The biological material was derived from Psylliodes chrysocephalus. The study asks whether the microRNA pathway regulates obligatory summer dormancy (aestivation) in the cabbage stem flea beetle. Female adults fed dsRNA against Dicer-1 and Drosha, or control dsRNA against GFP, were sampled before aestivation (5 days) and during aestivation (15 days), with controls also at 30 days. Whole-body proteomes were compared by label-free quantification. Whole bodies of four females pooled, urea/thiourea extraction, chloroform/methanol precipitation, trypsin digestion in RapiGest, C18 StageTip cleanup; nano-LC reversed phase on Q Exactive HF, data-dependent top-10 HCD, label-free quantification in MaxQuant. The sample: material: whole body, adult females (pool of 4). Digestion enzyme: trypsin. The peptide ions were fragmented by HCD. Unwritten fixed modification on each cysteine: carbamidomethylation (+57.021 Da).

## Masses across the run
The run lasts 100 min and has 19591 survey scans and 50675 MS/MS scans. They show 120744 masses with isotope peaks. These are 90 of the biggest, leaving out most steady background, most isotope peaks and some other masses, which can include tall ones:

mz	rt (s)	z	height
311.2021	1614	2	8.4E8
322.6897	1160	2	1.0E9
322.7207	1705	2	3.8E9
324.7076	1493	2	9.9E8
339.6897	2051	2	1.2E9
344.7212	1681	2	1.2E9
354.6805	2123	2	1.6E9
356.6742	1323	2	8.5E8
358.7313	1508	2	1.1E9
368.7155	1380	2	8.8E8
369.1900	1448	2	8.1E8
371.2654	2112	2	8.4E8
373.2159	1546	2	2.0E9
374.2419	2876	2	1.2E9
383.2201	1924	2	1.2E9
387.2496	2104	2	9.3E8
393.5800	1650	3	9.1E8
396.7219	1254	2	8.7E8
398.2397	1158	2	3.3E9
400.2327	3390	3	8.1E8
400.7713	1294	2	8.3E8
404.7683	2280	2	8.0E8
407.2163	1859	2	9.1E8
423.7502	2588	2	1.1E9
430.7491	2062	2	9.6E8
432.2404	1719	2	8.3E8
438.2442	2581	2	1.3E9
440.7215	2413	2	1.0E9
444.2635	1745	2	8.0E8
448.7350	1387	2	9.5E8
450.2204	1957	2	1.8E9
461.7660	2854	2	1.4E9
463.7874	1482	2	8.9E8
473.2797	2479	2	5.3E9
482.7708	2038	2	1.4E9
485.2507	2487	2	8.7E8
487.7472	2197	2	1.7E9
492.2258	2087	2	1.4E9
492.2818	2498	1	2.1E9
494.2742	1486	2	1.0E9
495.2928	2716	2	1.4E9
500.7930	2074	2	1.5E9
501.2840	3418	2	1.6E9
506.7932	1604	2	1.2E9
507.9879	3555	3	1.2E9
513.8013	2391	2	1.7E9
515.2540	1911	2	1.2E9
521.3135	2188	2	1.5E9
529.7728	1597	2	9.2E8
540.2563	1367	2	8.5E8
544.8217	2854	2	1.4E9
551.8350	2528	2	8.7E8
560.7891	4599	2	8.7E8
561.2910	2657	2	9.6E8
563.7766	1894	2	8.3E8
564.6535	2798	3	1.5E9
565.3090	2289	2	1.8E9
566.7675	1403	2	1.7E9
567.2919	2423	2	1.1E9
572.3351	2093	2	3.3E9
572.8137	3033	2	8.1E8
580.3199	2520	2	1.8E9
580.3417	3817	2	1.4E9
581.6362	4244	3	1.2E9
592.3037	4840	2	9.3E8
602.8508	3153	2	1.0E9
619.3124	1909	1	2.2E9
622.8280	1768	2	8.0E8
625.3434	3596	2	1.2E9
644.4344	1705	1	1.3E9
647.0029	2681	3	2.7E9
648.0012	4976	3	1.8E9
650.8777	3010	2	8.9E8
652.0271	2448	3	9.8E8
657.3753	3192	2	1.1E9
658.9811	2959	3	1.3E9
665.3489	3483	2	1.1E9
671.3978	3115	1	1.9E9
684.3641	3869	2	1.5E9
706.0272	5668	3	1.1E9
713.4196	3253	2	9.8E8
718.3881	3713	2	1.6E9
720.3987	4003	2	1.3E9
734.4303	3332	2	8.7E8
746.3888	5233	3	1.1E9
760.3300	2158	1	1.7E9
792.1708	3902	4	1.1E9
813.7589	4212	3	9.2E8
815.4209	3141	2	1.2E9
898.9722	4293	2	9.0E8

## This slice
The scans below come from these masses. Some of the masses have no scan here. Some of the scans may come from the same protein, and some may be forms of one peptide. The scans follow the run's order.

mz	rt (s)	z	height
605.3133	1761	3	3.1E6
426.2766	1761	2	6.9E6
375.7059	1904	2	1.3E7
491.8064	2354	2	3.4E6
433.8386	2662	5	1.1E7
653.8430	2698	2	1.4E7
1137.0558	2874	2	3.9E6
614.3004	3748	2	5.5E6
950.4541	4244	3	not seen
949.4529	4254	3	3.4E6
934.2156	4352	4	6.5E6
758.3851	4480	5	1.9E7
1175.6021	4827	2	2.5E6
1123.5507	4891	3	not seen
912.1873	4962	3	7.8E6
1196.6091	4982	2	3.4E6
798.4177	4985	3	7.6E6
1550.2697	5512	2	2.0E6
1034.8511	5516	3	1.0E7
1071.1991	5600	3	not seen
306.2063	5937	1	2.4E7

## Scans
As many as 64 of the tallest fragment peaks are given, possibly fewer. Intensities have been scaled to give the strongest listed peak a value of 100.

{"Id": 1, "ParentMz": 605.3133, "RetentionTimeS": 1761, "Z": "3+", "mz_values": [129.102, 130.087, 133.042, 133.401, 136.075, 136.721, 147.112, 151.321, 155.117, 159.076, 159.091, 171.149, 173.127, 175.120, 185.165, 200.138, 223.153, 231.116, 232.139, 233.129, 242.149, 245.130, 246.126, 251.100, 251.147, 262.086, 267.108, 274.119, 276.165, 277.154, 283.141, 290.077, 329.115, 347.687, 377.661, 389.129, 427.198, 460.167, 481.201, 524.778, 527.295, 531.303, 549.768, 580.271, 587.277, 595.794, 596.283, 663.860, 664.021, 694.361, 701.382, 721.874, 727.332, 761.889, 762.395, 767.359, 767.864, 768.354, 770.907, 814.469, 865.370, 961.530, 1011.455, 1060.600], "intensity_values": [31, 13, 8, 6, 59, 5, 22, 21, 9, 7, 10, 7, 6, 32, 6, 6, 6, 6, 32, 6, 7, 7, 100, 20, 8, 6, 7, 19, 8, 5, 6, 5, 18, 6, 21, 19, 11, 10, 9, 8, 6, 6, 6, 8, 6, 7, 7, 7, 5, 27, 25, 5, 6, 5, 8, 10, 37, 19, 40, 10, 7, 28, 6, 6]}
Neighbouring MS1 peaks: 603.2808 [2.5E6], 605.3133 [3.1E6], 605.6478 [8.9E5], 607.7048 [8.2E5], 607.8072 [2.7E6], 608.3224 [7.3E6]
Annotated peaks:
- 147.112: y1 +K
- 701.382: y7
- 814.469: y8 +I
- 961.530: y9 +F
- 1060.600: y10 +V
- 663.860: y12²⁺ +EH
- 770.907: y14²⁺ +VD
- 274.119: b2 +CI
- 377.661: b6²⁺
- 427.198: b7²⁺ +V
- 129.102: y1-H2O
- 130.087: y1-NH3
- 761.889: y14-H2O²⁺
- 762.395: y14-NH3²⁺
- 133.042: a1
- 246.126: a2
- 481.201: int(VDEH)
Sequence: CIVDEHVFIGTGPNKK (good)
Protein: a variant or close relative of DRBM domain-containing protein (PSYICH_LOCUS13007, A0A9P0D1H4)

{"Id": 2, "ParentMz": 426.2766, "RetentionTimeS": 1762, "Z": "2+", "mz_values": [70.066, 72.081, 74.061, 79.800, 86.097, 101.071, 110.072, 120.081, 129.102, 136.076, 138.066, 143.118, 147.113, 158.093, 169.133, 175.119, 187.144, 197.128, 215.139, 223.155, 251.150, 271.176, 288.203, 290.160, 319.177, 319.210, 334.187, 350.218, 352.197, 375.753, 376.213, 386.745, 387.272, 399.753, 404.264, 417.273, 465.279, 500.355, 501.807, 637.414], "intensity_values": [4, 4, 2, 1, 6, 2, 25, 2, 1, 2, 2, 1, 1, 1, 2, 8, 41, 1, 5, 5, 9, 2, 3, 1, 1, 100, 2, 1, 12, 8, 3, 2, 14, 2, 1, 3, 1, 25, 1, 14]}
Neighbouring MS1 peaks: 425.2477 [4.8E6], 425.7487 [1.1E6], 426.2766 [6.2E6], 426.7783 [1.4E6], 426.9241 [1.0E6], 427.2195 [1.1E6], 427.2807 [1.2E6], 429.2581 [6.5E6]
Annotated peaks:
- 175.119: y1 +R
- 288.203: y2 +I
- 500.355: y4 +VI
- 637.414: y5 +H
- 319.210: y5²⁺
- 375.753: y6²⁺ +L
- 215.139: b2 +TL
- 352.197: b3 +H
- 158.093: y1-NH3
- 271.176: y2-NH3
- 197.128: b2-H2O
- 334.187: b3-H2O
- 74.061: a1
- 187.144: a2
- 417.273: parent-H2O²⁺
- 223.155: int(LH-CO)
- 251.150: int(LH)
- 350.218: int(LHV)
- 72.081: immonium V
- 86.097: immonium L/I
- 110.072: immonium H
Sequence: TLHVIIR (good) or TLHIVIR (speculative)
Two adjacent residues could be the other way round.
Protein: E3 ubiquitin-protein ligase AMFR (PSYICH_LOCUS3094, A0A9P0CMT5)

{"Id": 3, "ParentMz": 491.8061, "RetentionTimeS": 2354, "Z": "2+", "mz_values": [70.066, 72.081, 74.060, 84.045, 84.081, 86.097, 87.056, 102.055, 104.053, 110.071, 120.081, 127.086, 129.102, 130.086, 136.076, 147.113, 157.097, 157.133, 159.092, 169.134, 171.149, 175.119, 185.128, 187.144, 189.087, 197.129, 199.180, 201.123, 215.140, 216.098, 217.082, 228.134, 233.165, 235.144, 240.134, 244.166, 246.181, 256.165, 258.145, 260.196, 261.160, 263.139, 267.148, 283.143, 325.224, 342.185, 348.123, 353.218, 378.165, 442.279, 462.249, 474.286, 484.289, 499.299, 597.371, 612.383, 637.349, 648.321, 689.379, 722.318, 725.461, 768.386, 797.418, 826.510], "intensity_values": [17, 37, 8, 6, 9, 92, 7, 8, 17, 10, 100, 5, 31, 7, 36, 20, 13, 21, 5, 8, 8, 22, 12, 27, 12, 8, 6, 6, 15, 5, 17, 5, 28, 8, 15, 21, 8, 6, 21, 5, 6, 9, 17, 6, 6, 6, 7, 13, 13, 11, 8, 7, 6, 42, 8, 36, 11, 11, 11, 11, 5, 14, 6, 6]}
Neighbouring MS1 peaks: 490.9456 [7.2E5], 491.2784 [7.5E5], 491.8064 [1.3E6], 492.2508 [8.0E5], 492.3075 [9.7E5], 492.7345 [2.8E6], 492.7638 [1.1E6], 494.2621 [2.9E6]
Annotated peaks:
- 175.119: y1 +R
- 442.279: y4 +PGL
- 499.299: y5 +G
- 612.383: y6 +L
- 725.461: y7 +I
- 826.510: y8 +T
- 157.097: b2 +GV
- 258.145: b3 +T
- 240.134: b3-H2O
- 353.218: b4-H2O
- 129.102: a2
- 70.066: immonium P
- 72.081: immonium V
- 74.060: immonium T
- 86.097: immonium L/I
Sequence: GVTILGPGLR (firm)
Protein: Ribosomal RNA-processing protein 40 (PSYICH_LOCUS10179, A0A9P0D1P6)

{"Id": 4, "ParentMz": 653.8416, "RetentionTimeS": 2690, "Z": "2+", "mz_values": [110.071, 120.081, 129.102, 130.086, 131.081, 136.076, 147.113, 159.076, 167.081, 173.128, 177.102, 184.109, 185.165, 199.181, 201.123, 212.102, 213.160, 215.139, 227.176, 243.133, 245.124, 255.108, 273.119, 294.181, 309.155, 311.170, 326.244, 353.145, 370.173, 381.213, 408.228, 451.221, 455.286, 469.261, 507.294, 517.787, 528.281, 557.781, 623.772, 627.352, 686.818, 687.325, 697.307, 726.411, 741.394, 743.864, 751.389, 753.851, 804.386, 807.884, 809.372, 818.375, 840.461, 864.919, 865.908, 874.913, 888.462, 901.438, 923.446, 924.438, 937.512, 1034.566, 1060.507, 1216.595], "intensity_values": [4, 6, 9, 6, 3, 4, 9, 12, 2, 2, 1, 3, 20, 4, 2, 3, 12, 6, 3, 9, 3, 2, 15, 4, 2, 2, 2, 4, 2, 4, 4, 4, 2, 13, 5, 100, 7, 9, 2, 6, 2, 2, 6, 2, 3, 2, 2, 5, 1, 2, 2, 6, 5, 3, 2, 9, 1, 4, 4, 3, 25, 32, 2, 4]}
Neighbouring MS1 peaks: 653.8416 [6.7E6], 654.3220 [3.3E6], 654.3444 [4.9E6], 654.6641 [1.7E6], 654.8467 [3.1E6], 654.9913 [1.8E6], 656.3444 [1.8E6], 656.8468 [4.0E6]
Annotated peaks:
- 147.113: y1 +K
- 294.181: y2 +F
- 381.213: y3 +S
- 528.281: y4 +F
- 627.352: y5 +V
- 726.411: y6 +V
- 840.461: y7 +N
- 937.512: y8 +P
- 469.261: y8²⁺
- 1034.566: y9 +P
- 517.787: y9²⁺
- 159.076: b2 +TG
- 273.119: b3 +N
- 370.173: b4 +P
- 129.102: y1-H2O
- 130.086: y1-NH3
- 255.108: b3-H2O
- 353.145: b4-NH3
- 131.081: a2
- 245.124: a3
- 184.109: int(NP-CO)
- 212.102: int(NP)
- 309.155: int(NPP)
- 311.170: int(PNV)
- 507.294: int(PPNVV)
- 120.081: immonium F
Sequence: TGNPPNVVFSFK (firm)
Protein: DRBM domain-containing protein (PSYICH_LOCUS13007, A0A9P0D1H4)

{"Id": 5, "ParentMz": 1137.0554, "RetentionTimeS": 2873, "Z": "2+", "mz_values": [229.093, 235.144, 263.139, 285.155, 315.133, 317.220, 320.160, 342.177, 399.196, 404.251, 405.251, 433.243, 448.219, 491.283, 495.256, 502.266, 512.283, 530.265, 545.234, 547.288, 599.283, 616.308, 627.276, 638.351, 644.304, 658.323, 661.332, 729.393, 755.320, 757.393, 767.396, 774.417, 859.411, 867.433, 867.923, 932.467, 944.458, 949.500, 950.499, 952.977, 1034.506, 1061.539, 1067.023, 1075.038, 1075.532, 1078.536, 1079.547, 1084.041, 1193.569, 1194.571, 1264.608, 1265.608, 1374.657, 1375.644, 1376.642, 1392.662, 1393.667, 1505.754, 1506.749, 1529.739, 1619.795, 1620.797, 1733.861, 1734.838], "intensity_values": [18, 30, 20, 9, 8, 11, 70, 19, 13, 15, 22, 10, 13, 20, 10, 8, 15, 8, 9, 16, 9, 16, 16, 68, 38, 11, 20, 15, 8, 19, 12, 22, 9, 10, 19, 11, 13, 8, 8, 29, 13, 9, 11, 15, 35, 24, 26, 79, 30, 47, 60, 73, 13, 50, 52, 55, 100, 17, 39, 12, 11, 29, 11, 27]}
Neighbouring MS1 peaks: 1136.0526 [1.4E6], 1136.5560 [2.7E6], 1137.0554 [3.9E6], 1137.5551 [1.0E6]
Annotated peaks: none made
Sequence: unidentified

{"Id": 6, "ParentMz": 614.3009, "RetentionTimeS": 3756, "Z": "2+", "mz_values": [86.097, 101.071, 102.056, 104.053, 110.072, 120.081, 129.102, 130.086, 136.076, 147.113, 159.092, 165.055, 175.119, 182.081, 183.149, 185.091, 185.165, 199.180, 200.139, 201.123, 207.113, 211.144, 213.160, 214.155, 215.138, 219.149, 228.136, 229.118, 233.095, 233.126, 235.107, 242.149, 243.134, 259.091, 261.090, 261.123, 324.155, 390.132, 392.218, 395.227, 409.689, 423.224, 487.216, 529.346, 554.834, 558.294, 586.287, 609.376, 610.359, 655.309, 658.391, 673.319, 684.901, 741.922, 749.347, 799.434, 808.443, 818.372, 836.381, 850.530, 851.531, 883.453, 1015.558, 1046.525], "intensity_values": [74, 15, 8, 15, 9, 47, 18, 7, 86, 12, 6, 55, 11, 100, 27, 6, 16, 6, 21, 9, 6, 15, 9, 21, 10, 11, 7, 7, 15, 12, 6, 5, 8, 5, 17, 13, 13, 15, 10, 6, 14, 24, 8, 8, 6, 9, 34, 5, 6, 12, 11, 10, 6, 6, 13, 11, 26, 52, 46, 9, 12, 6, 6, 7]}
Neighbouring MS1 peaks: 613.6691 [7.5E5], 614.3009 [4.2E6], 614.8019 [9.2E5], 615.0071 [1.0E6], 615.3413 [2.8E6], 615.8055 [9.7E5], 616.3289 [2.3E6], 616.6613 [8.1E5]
Annotated peaks:
- 182.081: y1 +Y
- 392.218: y3 +PI
- 261.123: b2 +YP
- 487.216: b4 +PE
- 586.287: b5 +V
- 749.347: b6 +Y
- 836.381: b7 +S
- 1046.525: b9 +PI
- 818.372: b7-H2O
- 233.126: a2
- 558.294: a5
- 183.149: int(PI-CO)
- 185.091: int(SP)
- 201.123: int(EV-CO)
- 211.144: int(PI)
- 229.118: int(EV)
- 324.155: int(PPE)
- 423.224: int(PPEV)
- 673.319: int(PPEVYS)
- 86.097: immonium L/I
- 102.056: immonium E
- 136.076: immonium Y
Sequence: YPPEVYSPIY (firm)
Protein: DRBM domain-containing protein (PSYICH_LOCUS13007, A0A9P0D1H4)

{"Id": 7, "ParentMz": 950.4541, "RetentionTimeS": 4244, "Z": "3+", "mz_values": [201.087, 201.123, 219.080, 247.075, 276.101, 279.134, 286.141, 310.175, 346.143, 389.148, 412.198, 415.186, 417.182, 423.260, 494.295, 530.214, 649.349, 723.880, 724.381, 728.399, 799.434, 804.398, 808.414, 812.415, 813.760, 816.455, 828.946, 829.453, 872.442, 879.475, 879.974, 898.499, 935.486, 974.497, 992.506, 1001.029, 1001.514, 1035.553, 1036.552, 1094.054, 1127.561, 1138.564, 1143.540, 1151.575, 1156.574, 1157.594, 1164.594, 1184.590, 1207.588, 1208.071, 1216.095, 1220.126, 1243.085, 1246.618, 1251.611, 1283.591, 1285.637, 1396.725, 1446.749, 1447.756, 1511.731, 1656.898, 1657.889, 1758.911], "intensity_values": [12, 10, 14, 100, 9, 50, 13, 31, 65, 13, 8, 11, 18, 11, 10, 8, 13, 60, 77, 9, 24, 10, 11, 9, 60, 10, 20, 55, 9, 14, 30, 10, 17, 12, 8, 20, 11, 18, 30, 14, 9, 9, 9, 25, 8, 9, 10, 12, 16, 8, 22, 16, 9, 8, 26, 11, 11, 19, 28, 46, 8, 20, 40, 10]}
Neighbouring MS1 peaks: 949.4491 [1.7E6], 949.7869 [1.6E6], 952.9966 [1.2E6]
Annotated peaks:
- 310.175: y2 +YK
- 423.260: y3 +L
- 494.295: y4 +A
- 728.399: y6 +SF
- 799.434: y7 +A
- 898.499: y8 +V
- 1035.553: y9 +H
- 1446.749: y12 +PWQ
- 723.880: y12²⁺
- 1001.514: y17²⁺
- 247.075: b2 +MD
- 346.143: b3 +V
- 417.182: b4 +A
- 935.486: y16-H2O²⁺
- 992.506: y17-H2O²⁺
- 1143.540: y20-NH3²⁺
- 1208.071: y21-NH3²⁺
- 1243.085: y22-H2O²⁺
- 219.080: a2
- 286.141: int(DVA)
- 412.198: int(PWQ)
- 724.381: y12²⁺ iso1
- 1036.552: y9 iso1
- 1447.756: y12 iso1
Sequence: MDVAEDDANQSP(+15.99)LPWQHVASFALYK with an M+1 precursor (good)
Protein: DRBM domain-containing protein (PSYICH_LOCUS13007, A0A9P0D1H4)

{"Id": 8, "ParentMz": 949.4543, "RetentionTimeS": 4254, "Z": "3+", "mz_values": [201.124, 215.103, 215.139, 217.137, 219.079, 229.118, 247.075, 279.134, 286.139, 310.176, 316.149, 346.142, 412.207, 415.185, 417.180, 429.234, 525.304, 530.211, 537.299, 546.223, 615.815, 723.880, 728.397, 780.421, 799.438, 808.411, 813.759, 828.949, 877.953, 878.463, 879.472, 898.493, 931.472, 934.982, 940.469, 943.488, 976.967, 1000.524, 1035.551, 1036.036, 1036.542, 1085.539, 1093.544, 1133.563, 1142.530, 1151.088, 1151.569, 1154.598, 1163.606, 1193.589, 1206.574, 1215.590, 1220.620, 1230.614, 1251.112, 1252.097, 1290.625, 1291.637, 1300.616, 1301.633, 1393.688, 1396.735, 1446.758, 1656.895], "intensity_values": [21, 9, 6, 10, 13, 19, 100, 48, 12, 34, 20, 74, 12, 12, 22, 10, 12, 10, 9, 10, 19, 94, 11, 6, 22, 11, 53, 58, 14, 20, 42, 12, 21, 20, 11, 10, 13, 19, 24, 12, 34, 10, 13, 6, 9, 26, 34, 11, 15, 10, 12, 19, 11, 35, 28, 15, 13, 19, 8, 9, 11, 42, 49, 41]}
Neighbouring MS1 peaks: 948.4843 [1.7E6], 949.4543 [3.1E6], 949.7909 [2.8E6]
Annotated peaks: none made
Sequence: no peptide assigned

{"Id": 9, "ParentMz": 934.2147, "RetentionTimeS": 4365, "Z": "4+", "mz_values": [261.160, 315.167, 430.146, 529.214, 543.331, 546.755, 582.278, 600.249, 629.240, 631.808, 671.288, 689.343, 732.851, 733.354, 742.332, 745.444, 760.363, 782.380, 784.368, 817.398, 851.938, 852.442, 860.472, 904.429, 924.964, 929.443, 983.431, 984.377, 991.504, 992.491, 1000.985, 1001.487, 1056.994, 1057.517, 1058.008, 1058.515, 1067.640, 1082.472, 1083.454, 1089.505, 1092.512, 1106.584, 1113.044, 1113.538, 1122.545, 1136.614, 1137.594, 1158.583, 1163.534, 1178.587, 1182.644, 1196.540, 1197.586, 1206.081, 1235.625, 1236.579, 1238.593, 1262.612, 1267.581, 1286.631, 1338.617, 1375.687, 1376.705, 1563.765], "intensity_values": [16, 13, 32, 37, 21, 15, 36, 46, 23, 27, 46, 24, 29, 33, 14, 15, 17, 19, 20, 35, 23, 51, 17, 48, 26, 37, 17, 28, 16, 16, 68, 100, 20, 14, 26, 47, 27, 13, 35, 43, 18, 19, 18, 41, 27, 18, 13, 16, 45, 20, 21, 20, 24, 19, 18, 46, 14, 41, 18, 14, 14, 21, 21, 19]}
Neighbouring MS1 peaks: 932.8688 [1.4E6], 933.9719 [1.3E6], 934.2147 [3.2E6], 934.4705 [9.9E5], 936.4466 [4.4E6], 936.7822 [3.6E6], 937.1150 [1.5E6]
Annotated peaks: none made
Sequence: unidentified

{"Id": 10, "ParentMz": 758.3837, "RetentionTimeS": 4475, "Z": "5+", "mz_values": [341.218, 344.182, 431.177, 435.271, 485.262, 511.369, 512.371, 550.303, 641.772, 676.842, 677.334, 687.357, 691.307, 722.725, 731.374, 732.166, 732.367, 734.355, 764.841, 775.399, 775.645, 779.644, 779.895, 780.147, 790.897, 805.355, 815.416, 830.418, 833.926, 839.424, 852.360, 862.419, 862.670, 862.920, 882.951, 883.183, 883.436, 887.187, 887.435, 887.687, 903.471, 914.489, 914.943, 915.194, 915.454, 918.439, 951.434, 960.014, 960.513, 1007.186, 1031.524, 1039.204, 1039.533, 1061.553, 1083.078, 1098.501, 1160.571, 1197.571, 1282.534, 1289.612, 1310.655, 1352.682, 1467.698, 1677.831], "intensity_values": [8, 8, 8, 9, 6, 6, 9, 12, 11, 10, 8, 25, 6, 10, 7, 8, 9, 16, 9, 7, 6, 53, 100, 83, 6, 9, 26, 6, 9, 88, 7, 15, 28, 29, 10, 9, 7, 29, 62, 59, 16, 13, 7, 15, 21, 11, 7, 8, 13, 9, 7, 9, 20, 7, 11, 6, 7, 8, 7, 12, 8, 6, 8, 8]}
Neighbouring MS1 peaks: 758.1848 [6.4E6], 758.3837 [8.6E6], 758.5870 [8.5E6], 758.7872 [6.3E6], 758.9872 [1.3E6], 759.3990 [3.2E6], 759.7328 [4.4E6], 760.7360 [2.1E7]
Annotated peaks:
- 435.271: y3 +IFR
- 550.303: y4 +D
- 687.357: y5 +H
- 344.182: y5²⁺
- 815.416: y6 +Q
- 914.489: y7 +V
- 1061.553: y8 +F
- 1352.682: y11 +GSF
- 676.842: y11²⁺
- 1467.698: y12 +N(+0.98)
- 734.355: y12²⁺
- 790.897: y13²⁺ +L
- 1677.831: y14 +P
- 839.424: y14²⁺
- 903.471: y15²⁺ +K
- 960.014: y16²⁺ +L
- 1083.078: y18²⁺ +FV
- 1039.204: y26³⁺
- 341.218: b3 +LQV
- 830.418: y14-H2O²⁺
- 431.177: int(VDTD)
- 960.513: y16²⁺ iso1
- 1039.533: y26³⁺ iso1
Sequence: LQVDTDPPHDYNQVFVLKPLN(+0.98)GSFFVQHDIFR with an M+1 precursor (good)
Protein: NTF2-related export protein (PSYICH_LOCUS1654, A0A9P0CFF6)

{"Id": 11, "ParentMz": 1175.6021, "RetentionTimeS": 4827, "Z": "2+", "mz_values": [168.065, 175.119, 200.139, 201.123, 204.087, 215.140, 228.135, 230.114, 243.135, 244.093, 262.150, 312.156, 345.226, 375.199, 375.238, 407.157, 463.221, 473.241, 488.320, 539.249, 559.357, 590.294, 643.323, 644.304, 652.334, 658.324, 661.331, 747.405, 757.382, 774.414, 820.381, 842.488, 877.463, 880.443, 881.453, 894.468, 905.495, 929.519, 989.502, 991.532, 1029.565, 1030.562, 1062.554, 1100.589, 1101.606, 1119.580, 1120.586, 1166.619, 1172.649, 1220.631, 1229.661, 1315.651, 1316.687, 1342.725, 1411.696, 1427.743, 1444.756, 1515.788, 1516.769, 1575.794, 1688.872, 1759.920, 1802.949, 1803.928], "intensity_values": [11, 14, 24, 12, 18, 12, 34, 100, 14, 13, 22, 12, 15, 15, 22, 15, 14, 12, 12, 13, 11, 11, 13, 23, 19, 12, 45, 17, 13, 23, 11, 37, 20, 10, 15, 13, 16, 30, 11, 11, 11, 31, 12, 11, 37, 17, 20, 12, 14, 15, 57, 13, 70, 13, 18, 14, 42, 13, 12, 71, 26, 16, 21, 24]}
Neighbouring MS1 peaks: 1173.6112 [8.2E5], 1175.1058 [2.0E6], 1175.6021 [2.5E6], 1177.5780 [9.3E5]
Annotated peaks:
- 175.119: y1 +R
- 262.150: y2 +S
- 375.238: y3 +I
- 488.320: y4 +I
- 559.357: y5 +A
- 842.488: y7 +PW
- 929.519: y8 +S
- 1030.562: y9 +T
- 1101.606: y10 +A
- 1172.649: y11 +A
- 1229.661: y12 +G
- 1316.687: y13 +S
- 1444.756: y14 +Q
- 1575.794: y15 +M
- 1688.872: y16 +I
- 1759.920: y17 +A
- 228.135: b2 +NL
- 375.199: b3 +F
- 590.294: b5 +SQ
- 661.331: b6 +A
- 774.414: b7 +I
- 1427.743: y14-NH3
- 643.323: b6-H2O
- 644.304: b6-NH3
- 757.382: b7-NH3
- 200.139: a2
- 201.123: int(IS)
Sequence: NLFSQAIMQSGAATSPWAIISR with an M+1 precursor (firm)
Protein: Acetylcholinesterase (PSYICH_LOCUS1364, A0A9P0CF69)

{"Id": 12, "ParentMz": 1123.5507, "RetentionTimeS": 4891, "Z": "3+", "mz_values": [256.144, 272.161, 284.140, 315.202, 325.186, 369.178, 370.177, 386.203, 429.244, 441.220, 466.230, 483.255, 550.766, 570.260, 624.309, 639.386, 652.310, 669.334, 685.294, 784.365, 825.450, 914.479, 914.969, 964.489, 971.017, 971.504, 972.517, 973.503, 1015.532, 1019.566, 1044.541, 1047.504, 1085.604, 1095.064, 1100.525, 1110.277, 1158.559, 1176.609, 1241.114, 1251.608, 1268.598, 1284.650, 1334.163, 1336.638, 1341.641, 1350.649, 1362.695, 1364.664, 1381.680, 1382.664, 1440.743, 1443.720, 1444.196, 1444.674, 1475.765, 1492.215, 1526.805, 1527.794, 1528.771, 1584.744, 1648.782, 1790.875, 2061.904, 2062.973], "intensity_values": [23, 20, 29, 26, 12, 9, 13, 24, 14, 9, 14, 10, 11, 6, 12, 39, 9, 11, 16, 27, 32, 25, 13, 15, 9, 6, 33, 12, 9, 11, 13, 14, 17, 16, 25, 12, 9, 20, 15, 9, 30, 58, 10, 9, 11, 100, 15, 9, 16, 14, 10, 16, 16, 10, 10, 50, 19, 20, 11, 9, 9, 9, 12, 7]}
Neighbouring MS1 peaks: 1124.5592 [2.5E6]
Annotated peaks:
- 315.202: y3 +PAK
- 429.244: y4 +N
- 639.386: y6 +PL
- 825.450: y8 +GE
- 972.517: y9 +F
- 1085.604: y10 +L
- 1362.695: y12 +NY
- 1475.765: y13 +I
- 1790.875: y16 +ADE
- 964.489: y17²⁺ +H
- 1158.559: y21²⁺
- 1251.608: y22²⁺ +W
- 1350.649: y24²⁺ +PT
- 1443.720: y25²⁺ +W
- 1492.215: y26²⁺ +P
- 1584.744: y28²⁺ +AN
- 272.161: b3 +TVA
- 386.203: b4 +N
- 483.255: b5 +P
- 669.334: b6 +W
- 1341.641: y24-H2O²⁺
- 369.178: b4-NH3
- 466.230: b5-NH3
- 652.310: b6-NH3
- 256.144: int(PW-CO)
- 284.140: int(PW)
- 325.186: int(PLN)
Sequence: TVANPWPTWTGVMHADEINYLFGEPLNPAK (firm)
Protein: Acetylcholinesterase (PSYICH_LOCUS1364, A0A9P0CF69)

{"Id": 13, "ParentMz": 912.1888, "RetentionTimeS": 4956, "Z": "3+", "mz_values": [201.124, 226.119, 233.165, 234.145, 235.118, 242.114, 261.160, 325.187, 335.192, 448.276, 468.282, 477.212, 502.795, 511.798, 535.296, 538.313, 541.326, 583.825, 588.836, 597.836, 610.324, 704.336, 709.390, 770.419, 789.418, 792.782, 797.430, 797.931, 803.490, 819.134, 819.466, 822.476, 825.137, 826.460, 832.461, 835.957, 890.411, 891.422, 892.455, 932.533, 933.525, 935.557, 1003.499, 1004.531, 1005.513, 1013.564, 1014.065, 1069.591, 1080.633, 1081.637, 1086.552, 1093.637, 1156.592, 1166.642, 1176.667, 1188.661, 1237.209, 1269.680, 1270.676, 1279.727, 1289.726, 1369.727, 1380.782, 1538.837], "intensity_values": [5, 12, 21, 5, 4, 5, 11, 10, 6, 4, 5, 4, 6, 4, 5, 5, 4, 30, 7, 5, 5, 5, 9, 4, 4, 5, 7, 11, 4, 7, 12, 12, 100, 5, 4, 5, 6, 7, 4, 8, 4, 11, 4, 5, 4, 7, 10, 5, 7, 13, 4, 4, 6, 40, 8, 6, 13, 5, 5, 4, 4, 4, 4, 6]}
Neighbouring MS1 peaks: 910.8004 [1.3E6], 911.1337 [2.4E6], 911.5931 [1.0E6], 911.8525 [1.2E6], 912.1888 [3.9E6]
Annotated peaks:
- 234.145: y2 +SK
- 335.192: y3 +T
- 448.276: y4 +I
- 803.490: y7 +ILE
- 932.533: y8 +E
- 1069.591: y9 +H
- 535.296: y9²⁺
- 1166.642: y10 +P
- 583.825: y10²⁺
- 1279.727: y11 +L
- 1380.782: y12 +T
- 1538.837: y14 +SA
- 826.460: y15²⁺ +I
- 1188.661: y22²⁺
- 792.782: y22³⁺
- 1237.209: y23²⁺ +P
- 825.137: y23³⁺
- 261.160: b2 +FL
- 1013.564: b19-H2O²⁺
- 1014.065: b19-NH3²⁺
- 233.165: a2
Sequence: FLPPSTQVVLISATLPHEILEITSK with an M+1 precursor (firm)
Protein: RNA helicase (PSYICH_LOCUS8708, A0A9P0CWX1)

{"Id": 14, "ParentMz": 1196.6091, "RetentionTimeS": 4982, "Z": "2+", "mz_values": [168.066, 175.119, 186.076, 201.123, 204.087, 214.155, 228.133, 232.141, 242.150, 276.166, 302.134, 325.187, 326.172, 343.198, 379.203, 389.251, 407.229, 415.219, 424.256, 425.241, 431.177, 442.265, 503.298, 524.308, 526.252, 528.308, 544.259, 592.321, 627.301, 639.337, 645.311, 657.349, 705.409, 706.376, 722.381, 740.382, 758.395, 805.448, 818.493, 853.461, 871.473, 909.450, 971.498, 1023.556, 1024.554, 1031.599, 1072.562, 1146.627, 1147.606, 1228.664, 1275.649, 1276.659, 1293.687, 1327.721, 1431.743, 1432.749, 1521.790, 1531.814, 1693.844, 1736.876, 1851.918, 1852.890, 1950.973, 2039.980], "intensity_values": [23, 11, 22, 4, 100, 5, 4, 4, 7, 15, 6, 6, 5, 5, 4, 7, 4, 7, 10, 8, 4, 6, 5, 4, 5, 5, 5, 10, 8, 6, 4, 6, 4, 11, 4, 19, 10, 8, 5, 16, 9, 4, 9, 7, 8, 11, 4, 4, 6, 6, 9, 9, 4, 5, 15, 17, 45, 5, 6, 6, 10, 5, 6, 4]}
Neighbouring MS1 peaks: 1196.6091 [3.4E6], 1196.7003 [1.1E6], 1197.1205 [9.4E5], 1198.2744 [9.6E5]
Annotated peaks:
- 175.119: y1 +R
- 232.141: y2 +G
- 592.321: y5 +NVF
- 705.409: y6 +I
- 818.493: y7 +L
- 1031.599: y10 +GGV
- 1146.627: y11 +D
- 1293.687: y12 +F
- 1521.790: y14 +PM
- 1736.876: y16 +SQ
- 1851.918: y17 +D
- 1950.973: y18 +V
- 242.150: b2 +QI
- 343.198: b3 +T
- 442.265: b4 +V
- 1276.659: y12-NH3
- 325.187: b3-H2O
- 326.172: b3-NH3
- 424.256: b4-H2O
- 425.241: b4-NH3
- 524.308: b5-NH3
- 639.337: b6-NH3
- 214.155: a2
- 302.134: int(VDS)
- 415.219: int(TVVD)
Sequence: QITVVDSQPMFDGGVLINVFGR (good)
Protein: NTF2-related export protein (PSYICH_LOCUS1654, A0A9P0CFF6)

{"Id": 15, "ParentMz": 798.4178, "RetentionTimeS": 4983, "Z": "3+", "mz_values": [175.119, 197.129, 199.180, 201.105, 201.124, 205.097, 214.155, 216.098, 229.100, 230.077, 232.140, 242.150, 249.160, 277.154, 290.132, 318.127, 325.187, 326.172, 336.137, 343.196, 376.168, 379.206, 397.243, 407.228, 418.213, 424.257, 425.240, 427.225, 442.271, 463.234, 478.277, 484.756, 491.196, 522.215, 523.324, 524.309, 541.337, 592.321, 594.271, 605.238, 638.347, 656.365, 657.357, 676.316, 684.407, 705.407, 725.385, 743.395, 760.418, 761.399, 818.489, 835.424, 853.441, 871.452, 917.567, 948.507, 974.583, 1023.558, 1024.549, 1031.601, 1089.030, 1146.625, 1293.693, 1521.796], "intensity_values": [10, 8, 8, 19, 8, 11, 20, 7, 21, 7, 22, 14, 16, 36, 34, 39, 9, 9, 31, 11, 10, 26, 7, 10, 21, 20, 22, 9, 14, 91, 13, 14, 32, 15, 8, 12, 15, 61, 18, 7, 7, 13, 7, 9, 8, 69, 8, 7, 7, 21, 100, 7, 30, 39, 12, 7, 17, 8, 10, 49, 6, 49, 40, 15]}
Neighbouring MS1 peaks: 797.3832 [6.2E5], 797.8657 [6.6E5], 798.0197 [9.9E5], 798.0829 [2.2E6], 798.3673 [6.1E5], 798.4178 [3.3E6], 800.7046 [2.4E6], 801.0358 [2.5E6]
Annotated peaks:
- 175.119: y1 +R
- 232.140: y2 +G
- 379.206: y3 +F
- 478.277: y4 +V
- 592.321: y5 +N
- 705.407: y6 +I
- 818.489: y7 +L
- 917.567: y8 +V
- 974.583: y9 +G
- 1031.601: y10 +G
- 1146.625: y11 +D
- 1293.693: y12 +F
- 1521.796: y14 +PM
- 761.399: y14²⁺
- 242.150: b2 +QI
- 343.196: b3 +T
- 442.271: b4 +V
- 541.337: b5 +V
- 656.365: b6 +D
- 743.395: b7 +S
- 871.452: b8 +Q
- 325.187: b3-H2O
- 326.172: b3-NH3
- 424.257: b4-H2O
- 425.240: b4-NH3
- 523.324: b5-H2O
- 524.309: b5-NH3
- 638.347: b6-H2O
- 725.385: b7-H2O
- 853.441: b8-H2O
- 214.155: a2
- 201.105: int(PM-CO)
- 201.124: int(TV)
- 205.097: int(FG)
- 216.098: int(SQ)
- 229.100: int(PM)
- 230.077: int(DGG)
- 376.168: int(PMF)
- 491.196: int(PMFD)
- 605.238: int(PMFDGG)
Sequence: QITVVDSQPMFDGGVLINVFGR with an M+1 precursor (firm)
Protein: NTF2-related export protein (PSYICH_LOCUS1654, A0A9P0CFF6)

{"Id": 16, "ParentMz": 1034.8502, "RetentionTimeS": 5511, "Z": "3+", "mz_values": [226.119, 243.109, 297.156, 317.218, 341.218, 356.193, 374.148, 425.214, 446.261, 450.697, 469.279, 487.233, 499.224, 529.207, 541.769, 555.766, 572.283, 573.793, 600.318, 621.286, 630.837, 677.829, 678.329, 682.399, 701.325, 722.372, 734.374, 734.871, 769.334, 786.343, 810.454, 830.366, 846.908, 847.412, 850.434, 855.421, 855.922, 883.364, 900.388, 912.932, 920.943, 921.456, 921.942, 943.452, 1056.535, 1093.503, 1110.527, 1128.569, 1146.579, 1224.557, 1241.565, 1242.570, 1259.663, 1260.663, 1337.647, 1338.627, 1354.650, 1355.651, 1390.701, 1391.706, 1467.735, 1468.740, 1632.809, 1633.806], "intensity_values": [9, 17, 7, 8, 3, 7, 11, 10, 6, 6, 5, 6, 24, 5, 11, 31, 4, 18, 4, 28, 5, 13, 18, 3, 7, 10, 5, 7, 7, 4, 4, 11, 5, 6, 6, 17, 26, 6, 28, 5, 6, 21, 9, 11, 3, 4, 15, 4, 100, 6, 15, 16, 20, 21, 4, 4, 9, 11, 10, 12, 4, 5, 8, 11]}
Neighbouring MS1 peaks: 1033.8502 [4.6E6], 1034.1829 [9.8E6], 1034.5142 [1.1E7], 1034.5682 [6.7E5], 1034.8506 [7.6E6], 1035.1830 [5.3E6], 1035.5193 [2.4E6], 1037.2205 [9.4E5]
Annotated peaks:
- 317.218: y3 +IGK
- 446.261: y4 +E
- 722.372: y6 +FE
- 850.434: y7 +Q
- 1146.579: y10 +PQA
- 573.793: y10²⁺
- 1259.663: y11 +L
- 1390.701: y12 +M
- 1632.809: y14 +NQ
- 529.207: b5
- 786.343: b8 +GSI
- 900.388: b9 +N
- 1110.527: b11 +PL
- 1241.565: b12 +M
- 1354.650: b13 +L
- 1467.735: b14 +I
- 1128.569: y10-H2O
- 883.364: b9-NH3
- 1093.503: b11-NH3
- 226.119: int(PQ)
- 243.109: int(NQ)
- 297.156: int(PQA)
- 341.218: int(LIN)
- 356.193: int(INQ)
- 374.148: int(NQM)
- 425.214: int(PQAQ)
- 469.279: int(LINQ)
- 487.233: int(INQM)
- 572.283: int(PQAQF)
- 682.399: int(PLMLIN)
- 701.325: int(PQAQFE)
- 1242.570: b12 iso1
- 1260.663: y11 iso1
- 1355.651: b13 iso1
- 1391.706: y12 iso1
- 1468.740: b14 iso1
- 1633.806: y14 iso1
Sequence: MPDNAGSINPLMLINQMLPQAQFEEIGK with an M+3 precursor (good) or PMDNAGSINPLMLINQMLPQAQFEEIGK with an M+3 precursor (speculative)
Two adjacent residues could be the other way round.
Protein: a variant or close relative of DRBM domain-containing protein (PSYICH_LOCUS13007, A0A9P0D1H4)

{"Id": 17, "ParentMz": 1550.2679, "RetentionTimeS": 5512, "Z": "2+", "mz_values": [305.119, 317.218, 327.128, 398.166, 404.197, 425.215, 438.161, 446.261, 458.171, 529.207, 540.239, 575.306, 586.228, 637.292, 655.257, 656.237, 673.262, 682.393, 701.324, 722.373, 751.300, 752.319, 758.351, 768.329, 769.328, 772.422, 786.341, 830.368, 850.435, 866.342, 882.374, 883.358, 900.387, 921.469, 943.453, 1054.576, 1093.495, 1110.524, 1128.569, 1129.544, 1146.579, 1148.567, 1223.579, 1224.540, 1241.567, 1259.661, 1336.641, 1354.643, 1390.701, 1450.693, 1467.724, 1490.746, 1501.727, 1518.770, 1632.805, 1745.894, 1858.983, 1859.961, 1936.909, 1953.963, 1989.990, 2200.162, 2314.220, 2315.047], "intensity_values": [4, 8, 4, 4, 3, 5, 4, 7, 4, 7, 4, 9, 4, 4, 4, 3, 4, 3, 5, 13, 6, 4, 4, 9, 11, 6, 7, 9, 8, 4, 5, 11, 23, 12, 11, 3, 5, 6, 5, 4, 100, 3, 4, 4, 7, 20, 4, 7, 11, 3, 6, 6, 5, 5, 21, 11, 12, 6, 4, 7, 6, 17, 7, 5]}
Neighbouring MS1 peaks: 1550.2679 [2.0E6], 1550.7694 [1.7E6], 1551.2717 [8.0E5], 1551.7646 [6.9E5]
Annotated peaks:
- 317.218: y3 +IGK
- 446.261: y4 +E
- 575.306: y5 +E
- 722.373: y6 +F
- 850.435: y7 +Q
- 921.469: y8 +A
- 1146.579: y10 +PQ
- 1259.661: y11 +L
- 1390.701: y12 +M
- 1518.770: y13 +Q
- 1632.805: y14 +N
- 1745.894: y15 +I
- 1858.983: y16 +L
- 2200.162: y19 +PLM
- 458.171: b4
- 529.207: b5 +A
- 586.228: b6 +G
- 673.262: b7 +S
- 786.341: b8 +I
- 900.387: b9 +N
- 1110.524: b11 +PL
- 1241.567: b12 +M
- 1354.643: b13 +L
- 1467.724: b14 +I
- 1953.963: b18
- 1128.569: y10-H2O
- 1129.544: y10-NH3
- 1501.727: y13-NH3
- 655.257: b7-H2O
- 656.237: b7-NH3
- 768.329: b8-H2O
- 882.374: b9-H2O
- 883.358: b9-NH3
- 1093.495: b11-NH3
- 1224.540: b12-NH3
- 1336.641: b13-H2O
- 1450.693: b14-NH3
- 758.351: a8
- 327.128: int(PDN)
- 398.166: int(PDNA)
- 425.215: int(PQAQ)
- 682.393: int(PLMLIN)
- 701.324: int(PQAQFE)
Sequence: MPDNAGSINPLMLINQMLPQAQFEEIGK (firm)
Protein: a variant or close relative of DRBM domain-containing protein (PSYICH_LOCUS13007, A0A9P0D1H4)

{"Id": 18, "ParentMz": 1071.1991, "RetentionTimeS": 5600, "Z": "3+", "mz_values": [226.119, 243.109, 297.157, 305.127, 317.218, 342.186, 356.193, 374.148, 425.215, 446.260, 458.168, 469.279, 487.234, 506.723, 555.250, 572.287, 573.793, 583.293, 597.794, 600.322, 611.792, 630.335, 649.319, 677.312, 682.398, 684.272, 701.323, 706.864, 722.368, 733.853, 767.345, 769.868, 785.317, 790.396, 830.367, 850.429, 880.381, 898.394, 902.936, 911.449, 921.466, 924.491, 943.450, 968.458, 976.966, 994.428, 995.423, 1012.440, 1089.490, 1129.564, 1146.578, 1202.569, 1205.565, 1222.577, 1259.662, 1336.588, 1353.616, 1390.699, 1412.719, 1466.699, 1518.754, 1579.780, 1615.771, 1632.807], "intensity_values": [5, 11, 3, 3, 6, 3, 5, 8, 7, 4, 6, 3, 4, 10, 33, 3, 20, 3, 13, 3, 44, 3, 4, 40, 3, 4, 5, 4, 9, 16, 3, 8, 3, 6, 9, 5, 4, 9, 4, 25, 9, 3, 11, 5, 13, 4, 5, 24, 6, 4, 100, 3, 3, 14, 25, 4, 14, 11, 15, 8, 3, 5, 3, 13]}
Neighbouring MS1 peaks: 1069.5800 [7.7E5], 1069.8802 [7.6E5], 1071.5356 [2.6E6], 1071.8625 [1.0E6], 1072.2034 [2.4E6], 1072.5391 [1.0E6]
Annotated peaks:
- 317.218: y3 +IGK
- 446.260: y4 +E
- 722.368: y6 +FE
- 850.429: y7 +Q
- 921.466: y8 +A
- 1146.578: y10 +PQ
- 573.793: y10²⁺
- 1259.662: y11 +L
- 630.335: y11²⁺
- 1390.699: y12 +M
- 1518.754: y13 +Q
- 1632.807: y14 +N
- 458.168: b4
- 785.317: b7 +PET
- 898.394: b8 +I
- 1012.440: b9 +N
- 1222.577: b11 +PL
- 1353.616: b12 +M
- 1466.699: b13 +L
- 1579.780: b14 +I
- 1615.771: y14-NH3
- 880.381: b8-H2O
- 994.428: b9-H2O
- 1336.588: b12-NH3
- 226.119: int(PQ)
- 243.109: int(NQ)
- 297.157: int(PQA)
- 342.186: int(PLM)
- 356.193: int(INQ)
- 374.148: int(NQM)
- 425.215: int(PQAQ)
- 469.279: int(LINQ)
- 487.234: int(INQM)
- 682.398: int(PLMLIN)
- 701.323: int(PQAQFE)
Sequence: PMDNPETINPLMLINQMLPQAQFEEIGK (speculative) or MPDNPETINPLMLINQMLPQAQFEEIGK (speculative)
Two adjacent residues could be the other way round.

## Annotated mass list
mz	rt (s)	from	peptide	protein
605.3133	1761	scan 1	CIVDEHVFIGTGPNKK	a variant or close relative of DRBM domain-containing protein (A0A9P0D1H4)
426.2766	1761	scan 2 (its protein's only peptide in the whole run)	TLHVIIR	E3 ubiquitin-protein ligase AMFR (A0A9P0CMT5) (rests on one peptide)
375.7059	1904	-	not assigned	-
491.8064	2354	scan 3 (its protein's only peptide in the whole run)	GVTILGPGLR	Ribosomal RNA-processing protein 40 (A0A9P0D1P6) (rests on one peptide)
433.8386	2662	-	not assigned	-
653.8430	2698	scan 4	TGNPPNVVFSFK	DRBM domain-containing protein (A0A9P0D1H4)
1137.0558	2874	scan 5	not assigned	-
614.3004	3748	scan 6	YPPEVYSPIY	DRBM domain-containing protein (A0A9P0D1H4)
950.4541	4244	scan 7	MDVAEDDANQSP(+15.99)LPWQHVASFALYK with an M+1 precursor	DRBM domain-containing protein (A0A9P0D1H4)
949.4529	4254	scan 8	not assigned	-
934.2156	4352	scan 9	not assigned	-
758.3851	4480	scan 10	LQVDTDPPHDYNQVFVLKPLN(+0.98)GSFFVQHDIFR with an M+1 precursor	NTF2-related export protein (A0A9P0CFF6)
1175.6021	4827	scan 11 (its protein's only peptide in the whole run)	NLFSQAIMQSGAATSPWAIISR with an M+1 precursor	Acetylcholinesterase (A0A9P0CF69) (rests on one peptide)
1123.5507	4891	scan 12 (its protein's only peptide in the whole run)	TVANPWPTWTGVMHADEINYLFGEPLNPAK	Acetylcholinesterase (A0A9P0CF69) (rests on one peptide)
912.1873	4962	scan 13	FLPPSTQVVLISATLPHEILEITSK with an M+1 precursor	RNA helicase (A0A9P0CWX1)
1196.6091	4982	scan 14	QITVVDSQPMFDGGVLINVFGR	NTF2-related export protein (A0A9P0CFF6)
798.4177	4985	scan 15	QITVVDSQPMFDGGVLINVFGR with an M+1 precursor	NTF2-related export protein (A0A9P0CFF6)
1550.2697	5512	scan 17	MPDNAGSINPLMLINQMLPQAQFEEIGK	a variant or close relative of DRBM domain-containing protein (A0A9P0D1H4)
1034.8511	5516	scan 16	MPDNAGSINPLMLINQMLPQAQFEEIGK with an M+3 precursor	a variant or close relative of DRBM domain-containing protein (A0A9P0D1H4)
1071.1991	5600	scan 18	PMDNPETINPLMLINQMLPQAQFEEIGK (only a guess)	-
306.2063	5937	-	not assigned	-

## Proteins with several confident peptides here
- Scans 1, 4, 6, 7, 16 and 17: 5 peptides of DRBM domain-containing protein (PSYICH_LOCUS13007, A0A9P0D1H4) or of its close relatives.
- Scans 10, 14 and 15: 2 peptides of NTF2-related export protein (PSYICH_LOCUS1654, A0A9P0CFF6). These scans cover residues 70-123 of its 130 residues.
- Scans 11 and 12: 2 peptides of Acetylcholinesterase (PSYICH_LOCUS1364, A0A9P0CF69). These scans cover residues 286-307 and 496-525 of its 781 residues.